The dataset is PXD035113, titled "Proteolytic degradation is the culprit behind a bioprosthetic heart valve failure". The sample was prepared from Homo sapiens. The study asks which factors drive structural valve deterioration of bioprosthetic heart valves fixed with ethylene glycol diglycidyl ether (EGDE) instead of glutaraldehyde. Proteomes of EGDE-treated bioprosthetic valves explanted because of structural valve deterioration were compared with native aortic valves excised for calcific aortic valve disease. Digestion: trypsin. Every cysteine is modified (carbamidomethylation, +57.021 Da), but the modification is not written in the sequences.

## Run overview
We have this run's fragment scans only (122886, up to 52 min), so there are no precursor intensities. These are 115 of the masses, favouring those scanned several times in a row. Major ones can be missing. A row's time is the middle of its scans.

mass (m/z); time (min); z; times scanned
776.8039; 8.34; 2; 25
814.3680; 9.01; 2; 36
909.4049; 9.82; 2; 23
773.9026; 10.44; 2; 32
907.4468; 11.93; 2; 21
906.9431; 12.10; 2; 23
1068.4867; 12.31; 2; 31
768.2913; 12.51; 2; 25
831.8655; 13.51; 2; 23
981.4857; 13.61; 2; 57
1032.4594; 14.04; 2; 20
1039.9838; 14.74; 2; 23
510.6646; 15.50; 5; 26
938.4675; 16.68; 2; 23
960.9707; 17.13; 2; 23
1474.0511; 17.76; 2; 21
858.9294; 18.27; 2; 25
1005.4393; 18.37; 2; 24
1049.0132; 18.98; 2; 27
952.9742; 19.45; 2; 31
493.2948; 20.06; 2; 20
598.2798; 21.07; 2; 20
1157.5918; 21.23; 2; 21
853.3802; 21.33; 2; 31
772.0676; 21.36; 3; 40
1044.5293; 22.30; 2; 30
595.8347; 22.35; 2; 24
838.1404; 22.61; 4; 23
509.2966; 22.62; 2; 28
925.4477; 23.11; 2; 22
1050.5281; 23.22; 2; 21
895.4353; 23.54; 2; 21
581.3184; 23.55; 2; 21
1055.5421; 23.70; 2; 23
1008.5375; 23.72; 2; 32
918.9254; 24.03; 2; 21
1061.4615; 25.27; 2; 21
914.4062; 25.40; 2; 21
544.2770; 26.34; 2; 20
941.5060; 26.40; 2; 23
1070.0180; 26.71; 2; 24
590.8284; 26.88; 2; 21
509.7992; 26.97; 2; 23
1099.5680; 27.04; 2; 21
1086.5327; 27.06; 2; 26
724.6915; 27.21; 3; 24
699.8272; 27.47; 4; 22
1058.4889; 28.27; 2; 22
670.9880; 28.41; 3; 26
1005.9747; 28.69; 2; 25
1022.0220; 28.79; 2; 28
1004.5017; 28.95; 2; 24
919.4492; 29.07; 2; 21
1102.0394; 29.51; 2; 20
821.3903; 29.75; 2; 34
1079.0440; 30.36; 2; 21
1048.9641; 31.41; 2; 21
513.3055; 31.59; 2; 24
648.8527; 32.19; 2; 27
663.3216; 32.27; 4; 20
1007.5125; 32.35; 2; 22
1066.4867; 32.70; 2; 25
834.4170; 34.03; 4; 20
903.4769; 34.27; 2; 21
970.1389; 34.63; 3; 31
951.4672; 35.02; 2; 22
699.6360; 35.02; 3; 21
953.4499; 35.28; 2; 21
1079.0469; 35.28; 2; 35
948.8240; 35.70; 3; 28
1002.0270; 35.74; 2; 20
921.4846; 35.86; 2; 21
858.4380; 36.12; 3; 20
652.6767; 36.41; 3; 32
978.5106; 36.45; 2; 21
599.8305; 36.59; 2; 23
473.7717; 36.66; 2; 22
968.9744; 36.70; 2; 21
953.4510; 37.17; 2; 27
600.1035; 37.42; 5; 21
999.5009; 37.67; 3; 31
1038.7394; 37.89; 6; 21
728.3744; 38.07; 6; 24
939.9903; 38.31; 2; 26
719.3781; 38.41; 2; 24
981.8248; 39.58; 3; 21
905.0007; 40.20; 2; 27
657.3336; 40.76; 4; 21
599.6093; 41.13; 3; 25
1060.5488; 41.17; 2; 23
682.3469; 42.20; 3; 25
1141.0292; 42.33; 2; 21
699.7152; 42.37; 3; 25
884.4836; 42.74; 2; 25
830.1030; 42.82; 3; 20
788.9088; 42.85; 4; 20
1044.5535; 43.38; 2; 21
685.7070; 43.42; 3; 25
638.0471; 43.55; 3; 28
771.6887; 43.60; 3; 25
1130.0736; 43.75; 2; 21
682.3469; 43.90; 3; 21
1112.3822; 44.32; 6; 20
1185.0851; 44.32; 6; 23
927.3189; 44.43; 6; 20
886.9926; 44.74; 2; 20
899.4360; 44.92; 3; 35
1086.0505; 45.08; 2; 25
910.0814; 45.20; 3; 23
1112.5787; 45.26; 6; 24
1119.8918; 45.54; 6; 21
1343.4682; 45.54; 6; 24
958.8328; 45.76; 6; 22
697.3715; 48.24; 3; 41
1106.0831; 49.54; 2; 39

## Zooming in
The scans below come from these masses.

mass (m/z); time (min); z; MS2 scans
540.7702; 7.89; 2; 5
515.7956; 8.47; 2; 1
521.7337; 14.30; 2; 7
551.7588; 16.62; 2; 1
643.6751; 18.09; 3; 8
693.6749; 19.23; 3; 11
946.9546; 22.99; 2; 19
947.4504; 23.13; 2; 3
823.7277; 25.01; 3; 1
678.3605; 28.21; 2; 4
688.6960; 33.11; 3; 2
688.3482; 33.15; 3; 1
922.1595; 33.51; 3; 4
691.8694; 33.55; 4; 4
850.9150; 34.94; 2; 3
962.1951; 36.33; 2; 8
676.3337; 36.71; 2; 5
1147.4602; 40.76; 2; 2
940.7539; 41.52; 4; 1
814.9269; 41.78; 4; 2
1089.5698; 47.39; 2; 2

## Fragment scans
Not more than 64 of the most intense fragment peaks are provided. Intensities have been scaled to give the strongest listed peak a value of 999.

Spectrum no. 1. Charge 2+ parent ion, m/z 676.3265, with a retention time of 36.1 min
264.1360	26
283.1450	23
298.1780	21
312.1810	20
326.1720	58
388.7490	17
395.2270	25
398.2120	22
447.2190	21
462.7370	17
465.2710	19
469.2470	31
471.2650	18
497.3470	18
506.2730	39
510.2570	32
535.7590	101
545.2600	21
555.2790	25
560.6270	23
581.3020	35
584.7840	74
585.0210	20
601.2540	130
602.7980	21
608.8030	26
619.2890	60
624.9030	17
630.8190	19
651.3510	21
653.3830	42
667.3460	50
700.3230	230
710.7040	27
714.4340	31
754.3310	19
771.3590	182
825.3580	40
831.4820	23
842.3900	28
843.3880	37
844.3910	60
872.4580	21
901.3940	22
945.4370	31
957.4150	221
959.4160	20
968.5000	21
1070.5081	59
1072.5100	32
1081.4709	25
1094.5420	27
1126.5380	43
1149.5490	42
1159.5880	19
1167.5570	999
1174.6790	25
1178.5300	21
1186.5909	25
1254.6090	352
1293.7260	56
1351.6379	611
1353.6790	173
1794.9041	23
Identified fragments: 312.1810 = y2, 601.2540 = y4, 700.3230 = y5, 771.3590 = y6, 842.3900 = y7, 957.4150 = y8, 1070.5081 = y9, 535.7590 = y9++, 1167.5570 = y10, 1254.6090 = y11, 395.2270 = b4, 510.2570 = b5, 581.3020 = b6, 754.3310 = y6-NH3, 825.3580 = y7-NH3, 1149.5490 = y10-H2O, 619.2890 = y11-NH3++, 264.1360 = b3-H2O, 1351.6379 = prec, 298.1780 = int SPL, 326.1720 = int PLD
ID: PSPLDAAVECHR (prob. 99%)

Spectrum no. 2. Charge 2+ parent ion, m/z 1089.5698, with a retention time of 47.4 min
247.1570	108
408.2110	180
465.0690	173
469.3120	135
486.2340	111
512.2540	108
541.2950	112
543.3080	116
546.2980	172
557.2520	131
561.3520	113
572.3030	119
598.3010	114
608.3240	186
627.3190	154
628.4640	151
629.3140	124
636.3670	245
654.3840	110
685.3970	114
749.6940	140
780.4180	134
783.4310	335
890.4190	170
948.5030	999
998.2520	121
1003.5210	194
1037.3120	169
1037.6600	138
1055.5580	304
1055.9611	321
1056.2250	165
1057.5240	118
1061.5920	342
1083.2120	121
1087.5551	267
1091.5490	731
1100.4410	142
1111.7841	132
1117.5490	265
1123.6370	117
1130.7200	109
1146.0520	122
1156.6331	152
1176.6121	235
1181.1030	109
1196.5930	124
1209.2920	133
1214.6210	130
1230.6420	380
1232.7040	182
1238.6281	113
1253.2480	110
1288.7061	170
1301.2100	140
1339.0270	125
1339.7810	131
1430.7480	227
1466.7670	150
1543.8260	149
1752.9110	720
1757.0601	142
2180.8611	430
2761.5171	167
Identified fragments: 408.2110 = y3, 608.3240 = y5, 948.5030 = y9, 1061.5920 = y10, 1288.7061 = y12, 557.2520 = b6, 890.4190 = b9, 1003.5210 = b10, 1117.5490 = b11, 1230.6420 = b12, 1752.9110 = b18-H2O, 541.2950 = int PSGVTV
ID: VDDGVASFVLNLPSGVTVLEF (prob. 90%)

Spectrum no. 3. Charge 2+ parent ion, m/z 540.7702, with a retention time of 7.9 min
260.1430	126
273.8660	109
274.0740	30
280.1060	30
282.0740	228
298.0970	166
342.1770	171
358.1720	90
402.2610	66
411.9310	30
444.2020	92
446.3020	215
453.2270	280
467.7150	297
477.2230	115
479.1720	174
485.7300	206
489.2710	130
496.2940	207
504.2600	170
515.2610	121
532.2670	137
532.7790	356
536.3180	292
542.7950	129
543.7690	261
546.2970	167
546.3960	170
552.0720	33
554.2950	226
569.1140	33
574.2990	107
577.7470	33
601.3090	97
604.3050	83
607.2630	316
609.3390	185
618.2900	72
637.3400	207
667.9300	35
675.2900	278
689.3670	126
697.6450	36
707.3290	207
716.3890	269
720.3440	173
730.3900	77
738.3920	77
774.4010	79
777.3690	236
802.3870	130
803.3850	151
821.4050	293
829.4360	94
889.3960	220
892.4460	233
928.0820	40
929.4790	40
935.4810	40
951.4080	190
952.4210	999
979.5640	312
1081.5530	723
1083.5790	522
Identified fragments: 444.2020 = y3, 607.2630 = y4, 720.3440 = y5, 821.4050 = y6, 952.4210 = y7, 260.1430 = b2, 637.3400 = b5, 774.4010 = b6, 467.7150 = b7++, 803.3850 = y6-H2O, 609.3390 = a5, 532.2670 = prec-NH3++, 515.2610 = int TLYH
ID: KMTLYHCK (prob. 99%)

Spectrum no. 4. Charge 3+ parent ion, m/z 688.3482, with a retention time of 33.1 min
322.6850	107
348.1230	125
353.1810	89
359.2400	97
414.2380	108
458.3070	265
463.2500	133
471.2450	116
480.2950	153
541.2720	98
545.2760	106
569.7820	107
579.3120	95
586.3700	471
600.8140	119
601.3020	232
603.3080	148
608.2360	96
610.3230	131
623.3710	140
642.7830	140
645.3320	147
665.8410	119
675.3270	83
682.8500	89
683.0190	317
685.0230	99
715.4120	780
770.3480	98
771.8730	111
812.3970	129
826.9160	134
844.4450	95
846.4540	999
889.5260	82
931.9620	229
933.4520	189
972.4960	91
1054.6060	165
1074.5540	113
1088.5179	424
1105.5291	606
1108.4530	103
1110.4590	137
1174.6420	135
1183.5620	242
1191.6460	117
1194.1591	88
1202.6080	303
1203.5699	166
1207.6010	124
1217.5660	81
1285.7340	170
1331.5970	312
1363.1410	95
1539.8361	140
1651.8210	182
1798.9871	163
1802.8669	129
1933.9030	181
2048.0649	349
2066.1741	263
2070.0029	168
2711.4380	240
Identified fragments: 359.2400 = y3, 458.3070 = y4, 586.3700 = y5, 715.4120 = y6, 846.4540 = y7, 1074.5540 = y9, 353.1810 = b3, 1217.5660 = b10, 1203.5699 = y10-H2O, 1331.5970 = b11-NH3
ID: [Gln->pyro-Glu]-QQLKPYTM[Oxidation]DLMEQVALR (prob. 85%) or other (prob. 15%)

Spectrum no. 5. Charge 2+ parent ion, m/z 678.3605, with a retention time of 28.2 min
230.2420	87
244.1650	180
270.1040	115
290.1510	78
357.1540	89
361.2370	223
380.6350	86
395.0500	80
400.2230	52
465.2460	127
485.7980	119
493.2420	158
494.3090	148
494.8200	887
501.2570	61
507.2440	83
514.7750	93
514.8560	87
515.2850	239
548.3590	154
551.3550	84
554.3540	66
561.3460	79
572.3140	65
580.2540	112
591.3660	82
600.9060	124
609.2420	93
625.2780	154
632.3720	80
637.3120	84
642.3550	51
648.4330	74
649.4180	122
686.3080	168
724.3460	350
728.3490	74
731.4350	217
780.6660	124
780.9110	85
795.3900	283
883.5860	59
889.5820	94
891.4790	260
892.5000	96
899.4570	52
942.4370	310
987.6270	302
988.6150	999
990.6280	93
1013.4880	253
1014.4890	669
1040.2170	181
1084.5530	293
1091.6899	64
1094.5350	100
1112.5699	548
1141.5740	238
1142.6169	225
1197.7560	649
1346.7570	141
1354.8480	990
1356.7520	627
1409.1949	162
Identified fragments: 244.1650 = y2, 561.3460 = y5, 632.3720 = y6, 731.4350 = y7, 891.4790 = y8, 514.7750 = y9++, 465.2460 = b4, 625.2780 = b5, 724.3460 = b6, 795.3900 = b7, 942.4370 = b8, 1013.4880 = b9, 507.2440 = b9++, 1112.5699 = b10, 1094.5350 = b10-H2O, 290.1510 = int AFA
ID: DVLHCVAFAVPK (prob. 99%)

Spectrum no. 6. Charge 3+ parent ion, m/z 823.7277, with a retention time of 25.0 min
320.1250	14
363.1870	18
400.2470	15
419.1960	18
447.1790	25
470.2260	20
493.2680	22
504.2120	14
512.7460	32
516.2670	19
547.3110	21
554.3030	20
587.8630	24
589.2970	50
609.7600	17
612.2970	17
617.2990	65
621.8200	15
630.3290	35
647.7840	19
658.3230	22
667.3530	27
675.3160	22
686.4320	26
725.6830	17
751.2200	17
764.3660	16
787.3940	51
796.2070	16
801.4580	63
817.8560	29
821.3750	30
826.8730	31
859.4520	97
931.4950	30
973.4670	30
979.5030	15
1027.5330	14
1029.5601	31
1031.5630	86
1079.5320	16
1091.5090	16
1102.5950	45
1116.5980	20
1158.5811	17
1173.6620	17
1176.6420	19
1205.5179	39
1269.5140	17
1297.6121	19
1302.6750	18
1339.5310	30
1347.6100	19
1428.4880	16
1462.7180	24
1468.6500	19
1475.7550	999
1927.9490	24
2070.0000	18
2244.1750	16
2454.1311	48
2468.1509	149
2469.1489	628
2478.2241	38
Identified fragments: 686.4320 = y6, 801.4580 = y7, 1031.5630 = y9, 1102.5950 = y10, 1302.6750 = y12, 1462.7180 = y13, 658.3230 = b6, 821.3750 = b7, 630.3290 = a6
ID: REDSGLYWCEAATEDGNVLKR (prob. 90%)

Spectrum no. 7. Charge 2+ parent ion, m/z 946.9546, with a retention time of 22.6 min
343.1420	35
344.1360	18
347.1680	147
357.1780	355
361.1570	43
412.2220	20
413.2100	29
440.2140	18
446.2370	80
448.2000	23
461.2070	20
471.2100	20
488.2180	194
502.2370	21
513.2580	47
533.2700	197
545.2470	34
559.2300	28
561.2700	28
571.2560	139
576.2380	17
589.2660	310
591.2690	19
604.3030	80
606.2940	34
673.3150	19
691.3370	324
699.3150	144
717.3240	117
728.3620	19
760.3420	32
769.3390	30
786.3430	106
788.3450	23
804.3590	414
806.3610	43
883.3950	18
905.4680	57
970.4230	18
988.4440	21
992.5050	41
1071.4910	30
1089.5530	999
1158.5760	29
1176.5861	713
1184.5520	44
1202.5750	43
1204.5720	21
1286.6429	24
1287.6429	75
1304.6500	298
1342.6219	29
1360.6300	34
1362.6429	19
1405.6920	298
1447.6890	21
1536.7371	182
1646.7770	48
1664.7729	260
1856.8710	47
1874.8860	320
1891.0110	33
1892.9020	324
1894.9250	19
Identified fragments: 347.1680 = y3, 446.2370 = y4, 533.2700 = y5, 604.3030 = y6, 691.3370 = y7, 905.4680 = y9, 992.5050 = y10, 1089.5530 = y11, 1176.5861 = y12, 1304.6500 = y13, 1405.6920 = y14, 1536.7371 = y15, 357.1780 = b3, 488.2180 = b4, 589.2660 = b5, 717.3240 = b6, 804.3590 = b7, 988.4440 = b9, 1202.5750 = b11, 1360.6300 = b13, 1447.6890 = b14, 1158.5760 = y12-H2O, 1286.6429 = y13-H2O, 1646.7770 = y16-H2O, 571.2560 = b5-H2O, 699.3150 = b6-H2O, 786.3430 = b7-H2O, 883.3950 = b8-H2O, 970.4230 = b9-H2O, 1071.4910 = b10-H2O, 1184.5520 = b11-H2O, 1342.6219 = b13-H2O, 561.2700 = a5, 1892.9020 = prec, 343.1420 = int QMT-H2O, 361.1570 = int QMT
ID: DIQMTQSPSTLSASVGDR (prob. 99%)

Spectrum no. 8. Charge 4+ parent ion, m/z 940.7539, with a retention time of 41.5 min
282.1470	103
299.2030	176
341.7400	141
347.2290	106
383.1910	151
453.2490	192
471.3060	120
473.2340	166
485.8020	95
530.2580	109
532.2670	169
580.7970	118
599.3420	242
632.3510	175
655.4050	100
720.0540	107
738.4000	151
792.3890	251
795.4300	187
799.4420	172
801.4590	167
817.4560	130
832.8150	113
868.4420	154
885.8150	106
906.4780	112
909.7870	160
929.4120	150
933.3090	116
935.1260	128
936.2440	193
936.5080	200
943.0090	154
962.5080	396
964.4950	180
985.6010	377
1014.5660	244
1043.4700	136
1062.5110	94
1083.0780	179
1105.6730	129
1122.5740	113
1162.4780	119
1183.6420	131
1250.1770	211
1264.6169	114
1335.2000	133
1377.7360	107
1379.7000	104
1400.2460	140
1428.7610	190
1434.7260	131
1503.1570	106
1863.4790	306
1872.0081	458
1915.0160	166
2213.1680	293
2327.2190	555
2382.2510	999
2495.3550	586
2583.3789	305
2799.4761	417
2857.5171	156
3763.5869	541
Identified fragments: no ion series assigned
ID: unidentified

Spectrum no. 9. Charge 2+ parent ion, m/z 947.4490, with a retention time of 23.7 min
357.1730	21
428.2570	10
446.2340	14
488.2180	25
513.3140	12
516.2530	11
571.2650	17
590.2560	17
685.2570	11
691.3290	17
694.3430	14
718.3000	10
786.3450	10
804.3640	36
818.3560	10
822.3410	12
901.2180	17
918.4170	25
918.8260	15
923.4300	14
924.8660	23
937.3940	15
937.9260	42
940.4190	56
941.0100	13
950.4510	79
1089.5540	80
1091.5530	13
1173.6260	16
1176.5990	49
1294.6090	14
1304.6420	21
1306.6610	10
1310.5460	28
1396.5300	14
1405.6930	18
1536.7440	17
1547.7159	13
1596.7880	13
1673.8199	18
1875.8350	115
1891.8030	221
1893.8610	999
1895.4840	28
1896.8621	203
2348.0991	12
Identified fragments: 446.2340 = y4, 691.3290 = y7, 1089.5540 = y11, 1176.5990 = y12, 1304.6420 = y13, 1405.6930 = y14, 1536.7440 = y15, 357.1730 = b3, 488.2180 = b4, 804.3640 = b7, 694.3430 = y14-H2O++, 571.2650 = b5-H2O, 786.3450 = b7-H2O
ID: DIQMTQSPSTLSASVGDR selected as M+1 (prob. 90%)

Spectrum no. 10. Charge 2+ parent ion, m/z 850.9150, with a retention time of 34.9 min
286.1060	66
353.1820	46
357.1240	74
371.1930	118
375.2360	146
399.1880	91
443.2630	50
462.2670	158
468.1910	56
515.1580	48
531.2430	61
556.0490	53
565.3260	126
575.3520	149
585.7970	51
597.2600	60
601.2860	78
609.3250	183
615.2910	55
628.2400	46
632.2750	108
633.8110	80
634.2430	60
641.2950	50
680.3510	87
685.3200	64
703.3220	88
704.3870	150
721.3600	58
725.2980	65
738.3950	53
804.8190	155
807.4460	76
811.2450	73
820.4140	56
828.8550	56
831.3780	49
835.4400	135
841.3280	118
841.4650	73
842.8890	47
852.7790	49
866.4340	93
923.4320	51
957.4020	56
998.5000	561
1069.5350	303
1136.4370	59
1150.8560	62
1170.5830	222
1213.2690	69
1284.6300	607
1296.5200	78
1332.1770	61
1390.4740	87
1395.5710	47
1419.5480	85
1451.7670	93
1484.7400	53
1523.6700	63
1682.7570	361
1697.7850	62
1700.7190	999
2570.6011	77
Identified fragments: 375.2360 = y3, 462.2670 = y4, 575.3520 = y5, 704.3870 = y6, 835.4400 = y7, 998.5000 = y8, 1069.5350 = y9, 1170.5830 = y10, 585.7970 = y10++, 531.2430 = b5, 703.3220 = b7, 286.1060 = b3-NH3, 399.1880 = b4-NH3, 685.3200 = b7-H2O
ID: NTSIS[Formyl]TAYMELSSLR (prob. 80%) or other (prob. 20%)

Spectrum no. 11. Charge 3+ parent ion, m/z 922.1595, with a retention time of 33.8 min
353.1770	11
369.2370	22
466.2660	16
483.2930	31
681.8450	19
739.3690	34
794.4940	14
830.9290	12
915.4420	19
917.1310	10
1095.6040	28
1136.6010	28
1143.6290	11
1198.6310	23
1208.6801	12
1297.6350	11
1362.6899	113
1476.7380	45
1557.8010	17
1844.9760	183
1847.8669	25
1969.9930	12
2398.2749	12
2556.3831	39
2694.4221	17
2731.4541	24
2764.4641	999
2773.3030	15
Identified fragments: 794.4940 = y7, 1095.6040 = y9, 1208.6801 = y10, 2556.3831 = y23, 1198.6310 = b22++, 2764.4641 = prec
ID: AHGVDKVVACTSAFLLWDPTKVPPR (prob. 60%) or other (prob. 40%)

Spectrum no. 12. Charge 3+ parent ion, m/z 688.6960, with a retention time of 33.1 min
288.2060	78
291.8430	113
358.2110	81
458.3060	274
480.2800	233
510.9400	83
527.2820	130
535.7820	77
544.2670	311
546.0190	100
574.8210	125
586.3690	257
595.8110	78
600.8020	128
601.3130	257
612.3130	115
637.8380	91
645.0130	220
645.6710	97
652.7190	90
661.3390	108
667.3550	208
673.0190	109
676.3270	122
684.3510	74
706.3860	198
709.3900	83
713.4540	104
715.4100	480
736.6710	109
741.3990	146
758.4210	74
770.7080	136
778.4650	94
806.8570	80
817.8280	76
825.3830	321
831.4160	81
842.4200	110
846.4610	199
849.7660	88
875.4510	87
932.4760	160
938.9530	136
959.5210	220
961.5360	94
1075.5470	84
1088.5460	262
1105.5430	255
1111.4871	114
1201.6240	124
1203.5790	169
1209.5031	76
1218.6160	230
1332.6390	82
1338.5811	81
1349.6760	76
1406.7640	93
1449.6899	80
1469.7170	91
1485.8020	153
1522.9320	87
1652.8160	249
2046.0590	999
Relative to scan 4, the neutral mass is about 1.04 Da heavier. Recurring here: scan 4's y4, y5, y6 and y7. Shifted by that mass: that scan's b10 to 1218.6160.
Identified fragments: 288.2060 = y2, 458.3060 = y4, 586.3690 = y5, 715.4100 = y6, 358.2110 = y6++, 846.4610 = y7, 959.5210 = y8, 480.2800 = y8++, 1469.7170 = y12, 758.4210 = b6, 1105.5430 = b9, 1218.6160 = b10, 1349.6760 = b11, 741.3990 = b6-NH3, 544.2670 = b9-H2O++, 600.8020 = b10-H2O++, 1332.6390 = b11-NH3
ID: QQLKPYTMDLMEQVALR (prob. 90%)

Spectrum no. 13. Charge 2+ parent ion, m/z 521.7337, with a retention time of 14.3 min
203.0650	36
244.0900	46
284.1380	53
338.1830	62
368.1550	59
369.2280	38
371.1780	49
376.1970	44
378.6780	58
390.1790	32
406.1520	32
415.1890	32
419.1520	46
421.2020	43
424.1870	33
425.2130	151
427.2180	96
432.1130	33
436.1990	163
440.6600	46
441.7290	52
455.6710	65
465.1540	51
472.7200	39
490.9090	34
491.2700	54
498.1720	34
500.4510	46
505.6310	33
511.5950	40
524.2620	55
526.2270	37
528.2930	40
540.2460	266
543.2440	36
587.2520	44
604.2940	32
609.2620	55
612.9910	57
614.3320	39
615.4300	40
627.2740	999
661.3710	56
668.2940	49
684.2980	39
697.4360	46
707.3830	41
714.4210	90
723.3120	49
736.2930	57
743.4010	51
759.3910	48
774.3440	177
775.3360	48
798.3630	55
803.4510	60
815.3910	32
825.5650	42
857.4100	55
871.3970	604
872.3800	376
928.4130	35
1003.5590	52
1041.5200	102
Identified fragments: no ion series assigned
ID: no confident match

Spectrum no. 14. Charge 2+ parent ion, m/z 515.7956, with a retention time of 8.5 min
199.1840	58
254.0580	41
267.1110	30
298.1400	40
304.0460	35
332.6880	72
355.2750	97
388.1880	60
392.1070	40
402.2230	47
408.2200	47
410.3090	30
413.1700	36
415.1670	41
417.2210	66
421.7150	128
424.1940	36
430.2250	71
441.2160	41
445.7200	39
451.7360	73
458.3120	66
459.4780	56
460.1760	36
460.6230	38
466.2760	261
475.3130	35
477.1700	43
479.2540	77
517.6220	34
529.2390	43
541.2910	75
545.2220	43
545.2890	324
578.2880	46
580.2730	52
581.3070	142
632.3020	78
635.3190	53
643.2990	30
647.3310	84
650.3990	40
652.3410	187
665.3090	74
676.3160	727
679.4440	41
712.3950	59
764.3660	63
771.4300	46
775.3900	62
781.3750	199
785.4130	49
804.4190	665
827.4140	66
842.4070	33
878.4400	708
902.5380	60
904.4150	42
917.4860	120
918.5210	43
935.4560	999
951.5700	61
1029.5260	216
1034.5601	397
Identified fragments: 417.2210 = y3, 545.2890 = y4, 676.3160 = y5, 804.4190 = y6, 917.4860 = y7, 355.2750 = b3, 199.1840 = a2
ID: LLKMQNQR (prob. 99%)

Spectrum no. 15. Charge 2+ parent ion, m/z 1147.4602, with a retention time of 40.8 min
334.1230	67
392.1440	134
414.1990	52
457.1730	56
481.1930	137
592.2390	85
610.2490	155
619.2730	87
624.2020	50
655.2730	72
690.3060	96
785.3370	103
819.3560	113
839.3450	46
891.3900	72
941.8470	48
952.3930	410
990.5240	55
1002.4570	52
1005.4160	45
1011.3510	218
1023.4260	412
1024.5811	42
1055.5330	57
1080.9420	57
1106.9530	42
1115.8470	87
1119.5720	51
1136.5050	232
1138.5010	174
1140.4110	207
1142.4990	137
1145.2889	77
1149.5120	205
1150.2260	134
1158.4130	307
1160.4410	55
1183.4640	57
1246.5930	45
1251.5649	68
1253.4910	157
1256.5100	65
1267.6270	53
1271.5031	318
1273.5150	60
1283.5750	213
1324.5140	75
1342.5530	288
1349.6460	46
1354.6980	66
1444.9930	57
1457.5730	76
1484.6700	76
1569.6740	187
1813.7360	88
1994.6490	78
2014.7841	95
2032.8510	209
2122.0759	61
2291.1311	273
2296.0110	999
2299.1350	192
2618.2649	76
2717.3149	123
Identified fragments: 334.1230 = y3, 481.1930 = y4, 952.3930 = y8, 1023.4260 = y9, 1136.5050 = y10, 1283.5750 = y11, 1011.3510 = b9, 1158.4130 = b10, 1271.5031 = b11, 1342.5530 = b12, 1569.6740 = b14, 1813.7360 = b16, 1005.4160 = y9-H2O, 1140.4110 = b10-H2O, 1253.4910 = b11-H2O, 1324.5140 = b12-H2O, 2014.7841 = b18-NH3, 392.1440 = int DEF, 414.1990 = int ANLD
ID: DTTCSSCQAFLANLDEFAED (prob. 90%)

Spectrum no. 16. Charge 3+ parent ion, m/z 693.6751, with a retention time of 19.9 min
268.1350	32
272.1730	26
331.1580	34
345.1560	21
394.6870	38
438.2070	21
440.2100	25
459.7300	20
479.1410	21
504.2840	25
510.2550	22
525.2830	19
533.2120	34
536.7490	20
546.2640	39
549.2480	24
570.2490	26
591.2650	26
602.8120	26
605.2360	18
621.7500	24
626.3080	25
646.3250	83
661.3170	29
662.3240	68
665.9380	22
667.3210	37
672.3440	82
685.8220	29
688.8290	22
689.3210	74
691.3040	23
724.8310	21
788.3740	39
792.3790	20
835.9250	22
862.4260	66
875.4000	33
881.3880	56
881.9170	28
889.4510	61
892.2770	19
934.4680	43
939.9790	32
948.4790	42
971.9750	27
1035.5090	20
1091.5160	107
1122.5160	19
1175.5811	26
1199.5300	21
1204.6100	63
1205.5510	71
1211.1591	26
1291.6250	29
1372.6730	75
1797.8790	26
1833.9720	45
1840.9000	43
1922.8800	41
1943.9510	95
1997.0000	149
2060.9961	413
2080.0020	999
Identified fragments: 875.4000 = y7, 438.2070 = y7++, 689.3210 = b5, 345.1560 = b5++, 788.3740 = b6, 394.6870 = b6++, 1204.6100 = b10, 602.8120 = b10++, 1291.6250 = b11, 646.3250 = b11++, 1372.6730 = y12-H2O, 862.4260 = b15-H2O++
ID: KYHEMVGVIFSDTFSYR (prob. 90%)

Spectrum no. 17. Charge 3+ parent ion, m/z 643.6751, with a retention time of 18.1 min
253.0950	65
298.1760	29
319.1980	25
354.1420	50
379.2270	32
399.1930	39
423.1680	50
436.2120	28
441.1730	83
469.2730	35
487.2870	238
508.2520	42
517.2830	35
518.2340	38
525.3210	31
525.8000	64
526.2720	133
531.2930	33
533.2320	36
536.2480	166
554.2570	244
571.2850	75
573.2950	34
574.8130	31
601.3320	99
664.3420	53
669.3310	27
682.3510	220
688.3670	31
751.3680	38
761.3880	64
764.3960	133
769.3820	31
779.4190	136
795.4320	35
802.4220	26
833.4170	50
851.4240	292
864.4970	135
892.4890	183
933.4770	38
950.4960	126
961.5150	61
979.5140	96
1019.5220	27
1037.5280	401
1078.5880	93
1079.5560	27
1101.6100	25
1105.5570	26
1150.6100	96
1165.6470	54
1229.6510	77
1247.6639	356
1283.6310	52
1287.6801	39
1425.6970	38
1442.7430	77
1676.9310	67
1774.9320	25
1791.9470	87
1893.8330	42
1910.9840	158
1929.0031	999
Identified fragments: 319.1980 = y3, 487.2870 = y5, 601.3320 = y6, 764.3960 = y7, 851.4240 = y8, 950.4960 = y9, 1037.5280 = y10, 1150.6100 = y11, 1247.6639 = y12, 1676.9310 = y16, 1791.9470 = y17, 253.0950 = b2, 354.1420 = b3, 441.1730 = b4, 554.2570 = b5, 682.3510 = b6, 892.4890 = b8, 979.5140 = b9, 1078.5880 = b10, 1442.7430 = b13, 469.2730 = y5-H2O, 833.4170 = y8-H2O, 933.4770 = y9-NH3, 1019.5220 = y10-H2O, 1229.6510 = y12-H2O, 1774.9320 = y17-NH3, 423.1680 = b4-H2O, 536.2480 = b5-H2O, 664.3420 = b6-H2O, 761.3880 = b7-H2O, 961.5150 = b9-H2O, 1425.6970 = b13-NH3, 864.4970 = a8, 1929.0031 = prec, 298.1760 = int PIS
ID: HDTSLKPISVSYNPATAK (prob. 99%)

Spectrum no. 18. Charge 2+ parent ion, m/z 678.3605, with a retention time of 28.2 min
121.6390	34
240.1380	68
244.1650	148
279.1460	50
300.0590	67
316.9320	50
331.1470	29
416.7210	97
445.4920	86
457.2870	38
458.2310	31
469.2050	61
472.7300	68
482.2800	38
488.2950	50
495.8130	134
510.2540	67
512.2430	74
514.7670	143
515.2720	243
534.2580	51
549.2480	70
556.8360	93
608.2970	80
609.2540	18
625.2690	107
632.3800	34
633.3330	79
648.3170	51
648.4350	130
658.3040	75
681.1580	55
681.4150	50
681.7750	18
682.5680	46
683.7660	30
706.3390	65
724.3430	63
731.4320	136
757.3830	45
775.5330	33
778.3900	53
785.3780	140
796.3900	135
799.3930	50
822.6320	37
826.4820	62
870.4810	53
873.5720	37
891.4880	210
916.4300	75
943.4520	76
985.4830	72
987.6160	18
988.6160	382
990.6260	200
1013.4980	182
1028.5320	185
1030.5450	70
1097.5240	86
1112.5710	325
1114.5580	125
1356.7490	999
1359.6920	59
Same precursor as scan 5 and at about the same time. The peaks in common include scan 5's b6, b9, b10, y2, y6, y7, y8 and y9++.
Identified fragments: 244.1650 = y2, 632.3800 = y6, 731.4320 = y7, 891.4880 = y8, 1028.5320 = y9, 514.7670 = y9++, 625.2690 = b5, 724.3430 = b6, 1013.4980 = b9, 1112.5710 = b10, 706.3390 = b6-H2O
ID: DVLHCVAFAVPK (prob. 99%)

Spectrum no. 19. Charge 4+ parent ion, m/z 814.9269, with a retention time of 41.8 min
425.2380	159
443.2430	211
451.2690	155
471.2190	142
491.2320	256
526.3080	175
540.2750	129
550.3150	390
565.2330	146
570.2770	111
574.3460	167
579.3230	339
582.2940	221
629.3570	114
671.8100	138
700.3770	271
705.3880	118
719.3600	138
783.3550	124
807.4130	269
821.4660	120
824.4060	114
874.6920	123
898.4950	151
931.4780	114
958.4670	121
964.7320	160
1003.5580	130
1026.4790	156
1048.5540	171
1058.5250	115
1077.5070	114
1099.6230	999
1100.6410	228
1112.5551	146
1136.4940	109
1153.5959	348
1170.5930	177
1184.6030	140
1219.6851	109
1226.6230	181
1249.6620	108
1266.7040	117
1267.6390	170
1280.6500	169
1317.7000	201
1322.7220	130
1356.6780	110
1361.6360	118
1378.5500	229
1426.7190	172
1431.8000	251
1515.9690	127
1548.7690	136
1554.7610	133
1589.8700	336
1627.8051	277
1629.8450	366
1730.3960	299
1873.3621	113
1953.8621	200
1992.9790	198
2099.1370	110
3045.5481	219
Identified fragments: 451.2690 = y3, 1099.6230 = y9, 550.3150 = y9++, 1431.8000 = y12, 1589.8700 = y14, 1048.5540 = y27+++, 1153.5959 = b10, 1266.7040 = b11, 1426.7190 = b12, 1554.7610 = b13, 1249.6620 = b11-NH3, 1992.9790 = b18-H2O
ID: LVLSVNHFDQLCQISAANFPSLTHLYIR (prob. 90%)

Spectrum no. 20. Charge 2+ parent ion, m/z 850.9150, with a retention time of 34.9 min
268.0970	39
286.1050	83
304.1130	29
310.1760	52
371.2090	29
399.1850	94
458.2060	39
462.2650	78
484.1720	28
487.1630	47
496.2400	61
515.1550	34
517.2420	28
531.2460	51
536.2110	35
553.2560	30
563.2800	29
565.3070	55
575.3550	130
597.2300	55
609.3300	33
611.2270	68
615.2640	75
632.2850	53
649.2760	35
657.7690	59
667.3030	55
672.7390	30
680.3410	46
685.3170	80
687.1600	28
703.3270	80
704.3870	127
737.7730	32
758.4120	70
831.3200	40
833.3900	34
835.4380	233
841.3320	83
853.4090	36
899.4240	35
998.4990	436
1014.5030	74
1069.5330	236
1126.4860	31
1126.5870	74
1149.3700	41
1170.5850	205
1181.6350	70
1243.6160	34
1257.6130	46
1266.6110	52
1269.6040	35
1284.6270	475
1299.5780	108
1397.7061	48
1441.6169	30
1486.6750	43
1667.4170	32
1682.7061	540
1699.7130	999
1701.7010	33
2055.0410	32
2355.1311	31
Identified fragments: 462.2650 = y4, 575.3550 = y5, 704.3870 = y6, 835.4380 = y7, 998.4990 = y8, 1069.5330 = y9, 1170.5850 = y10, 1257.6130 = y11, 531.2460 = b5, 632.2850 = b6, 703.3270 = b7, 1126.4860 = b10, 615.2640 = b6-NH3, 685.3170 = b7-H2O
ID: [Formyl]-NTSISTAYMELSSLR (prob. 35%) or NTS[Formyl]ISTAYMELSSLR (prob. 25%) or NTSIS[Formyl]TAYMELSSLR (prob. 20%) or other (prob. 20%)
Too few site-determining ions to place the modification firmly.

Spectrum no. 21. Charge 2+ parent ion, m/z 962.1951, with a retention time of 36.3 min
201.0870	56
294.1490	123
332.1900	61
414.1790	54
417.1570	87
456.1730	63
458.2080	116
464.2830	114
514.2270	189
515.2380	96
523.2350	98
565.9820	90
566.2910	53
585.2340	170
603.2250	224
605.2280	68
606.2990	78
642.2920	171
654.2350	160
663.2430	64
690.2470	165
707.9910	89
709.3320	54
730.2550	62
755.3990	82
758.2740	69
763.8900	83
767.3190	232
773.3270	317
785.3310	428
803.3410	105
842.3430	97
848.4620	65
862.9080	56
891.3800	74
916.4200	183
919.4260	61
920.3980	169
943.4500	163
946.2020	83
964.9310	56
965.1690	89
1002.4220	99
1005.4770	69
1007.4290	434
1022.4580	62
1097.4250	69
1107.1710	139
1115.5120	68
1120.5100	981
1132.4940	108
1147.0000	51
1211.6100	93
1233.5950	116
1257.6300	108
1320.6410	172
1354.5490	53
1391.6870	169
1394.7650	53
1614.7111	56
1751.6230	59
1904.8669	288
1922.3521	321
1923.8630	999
Identified fragments: no ion series assigned
ID: unknown

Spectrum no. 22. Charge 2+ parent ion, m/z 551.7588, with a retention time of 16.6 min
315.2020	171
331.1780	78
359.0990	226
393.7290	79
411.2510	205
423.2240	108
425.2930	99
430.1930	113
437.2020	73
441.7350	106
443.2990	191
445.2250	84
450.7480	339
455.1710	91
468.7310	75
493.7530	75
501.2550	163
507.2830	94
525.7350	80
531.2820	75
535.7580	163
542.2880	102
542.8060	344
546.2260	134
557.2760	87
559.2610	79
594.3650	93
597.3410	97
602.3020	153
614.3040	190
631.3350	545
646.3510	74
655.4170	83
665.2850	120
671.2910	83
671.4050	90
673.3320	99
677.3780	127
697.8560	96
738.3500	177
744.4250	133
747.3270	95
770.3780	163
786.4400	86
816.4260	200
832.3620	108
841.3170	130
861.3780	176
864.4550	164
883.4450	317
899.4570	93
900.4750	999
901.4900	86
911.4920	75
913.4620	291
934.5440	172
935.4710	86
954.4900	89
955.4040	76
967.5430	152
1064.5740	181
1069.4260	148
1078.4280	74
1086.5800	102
Identified fragments: 411.2510 = y3, 631.3350 = y5, 744.4250 = y6, 359.0990 = b3, 557.2760 = y4-NH3, 614.3040 = y5-NH3
ID: CN[Ammonia-loss]TLGYHVR (prob. 30%) or other (prob. 70%)

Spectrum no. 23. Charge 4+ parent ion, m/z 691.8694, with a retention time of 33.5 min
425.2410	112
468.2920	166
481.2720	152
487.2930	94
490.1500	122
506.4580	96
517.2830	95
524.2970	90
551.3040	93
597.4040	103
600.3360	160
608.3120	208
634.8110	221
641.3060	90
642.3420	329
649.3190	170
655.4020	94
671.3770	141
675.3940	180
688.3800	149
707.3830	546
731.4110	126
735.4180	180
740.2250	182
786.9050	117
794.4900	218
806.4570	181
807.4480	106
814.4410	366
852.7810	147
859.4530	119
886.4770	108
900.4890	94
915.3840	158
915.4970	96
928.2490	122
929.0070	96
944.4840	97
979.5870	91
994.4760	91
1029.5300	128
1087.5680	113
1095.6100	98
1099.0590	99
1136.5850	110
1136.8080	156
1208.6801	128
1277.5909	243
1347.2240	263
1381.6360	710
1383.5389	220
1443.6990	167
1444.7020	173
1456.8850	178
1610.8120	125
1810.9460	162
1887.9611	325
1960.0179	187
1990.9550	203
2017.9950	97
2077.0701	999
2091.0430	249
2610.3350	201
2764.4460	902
Identified fragments: 468.2920 = y4, 794.4900 = y7, 1095.6100 = y9, 1208.6801 = y10, 1887.9611 = y16, 944.4840 = y16++, 1029.5300 = y18++, 852.7810 = y23+++, 1347.2240 = y24++, 608.3120 = b6, 707.3830 = b7, 806.4570 = b8, 1443.6990 = b14, 2764.4460 = prec, 1444.7020 = b14 13C
ID: AHGVDKVVACTSAFLLWDPTKVPPR (prob. 90%)

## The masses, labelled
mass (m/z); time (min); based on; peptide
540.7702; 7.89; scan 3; KMTLYHCK
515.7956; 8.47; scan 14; LLKMQNQR
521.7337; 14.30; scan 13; unlabelled
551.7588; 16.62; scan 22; CN[Ammonia-loss]TLGYHVR (only a guess)
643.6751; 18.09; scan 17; HDTSLKPISVSYNPATAK
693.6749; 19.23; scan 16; KYHEMVGVIFSDTFSYR
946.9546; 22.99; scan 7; DIQMTQSPSTLSASVGDR
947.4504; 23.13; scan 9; DIQMTQSPSTLSASVGDR selected as M+1
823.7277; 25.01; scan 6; REDSGLYWCEAATEDGNVLKR
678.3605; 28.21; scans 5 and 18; DVLHCVAFAVPK
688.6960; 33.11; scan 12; QQLKPYTMDLMEQVALR
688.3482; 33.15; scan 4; [Gln->pyro-Glu]-QQLKPYTM[Oxidation]DLMEQVALR
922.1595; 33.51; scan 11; AHGVDKVVACTSAFLLWDPTKVPPR (uncertain)
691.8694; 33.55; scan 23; AHGVDKVVACTSAFLLWDPTKVPPR
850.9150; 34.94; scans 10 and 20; NTSIS[Formyl]TAYMELSSLR (uncertain)
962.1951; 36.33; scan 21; unlabelled
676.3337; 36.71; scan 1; PSPLDAAVECHR
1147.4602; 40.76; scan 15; DTTCSSCQAFLANLDEFAED
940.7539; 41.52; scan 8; unlabelled
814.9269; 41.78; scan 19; LVLSVNHFDQLCQISAANFPSLTHLYIR
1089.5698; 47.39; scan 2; VDDGVASFVLNLPSGVTVLEF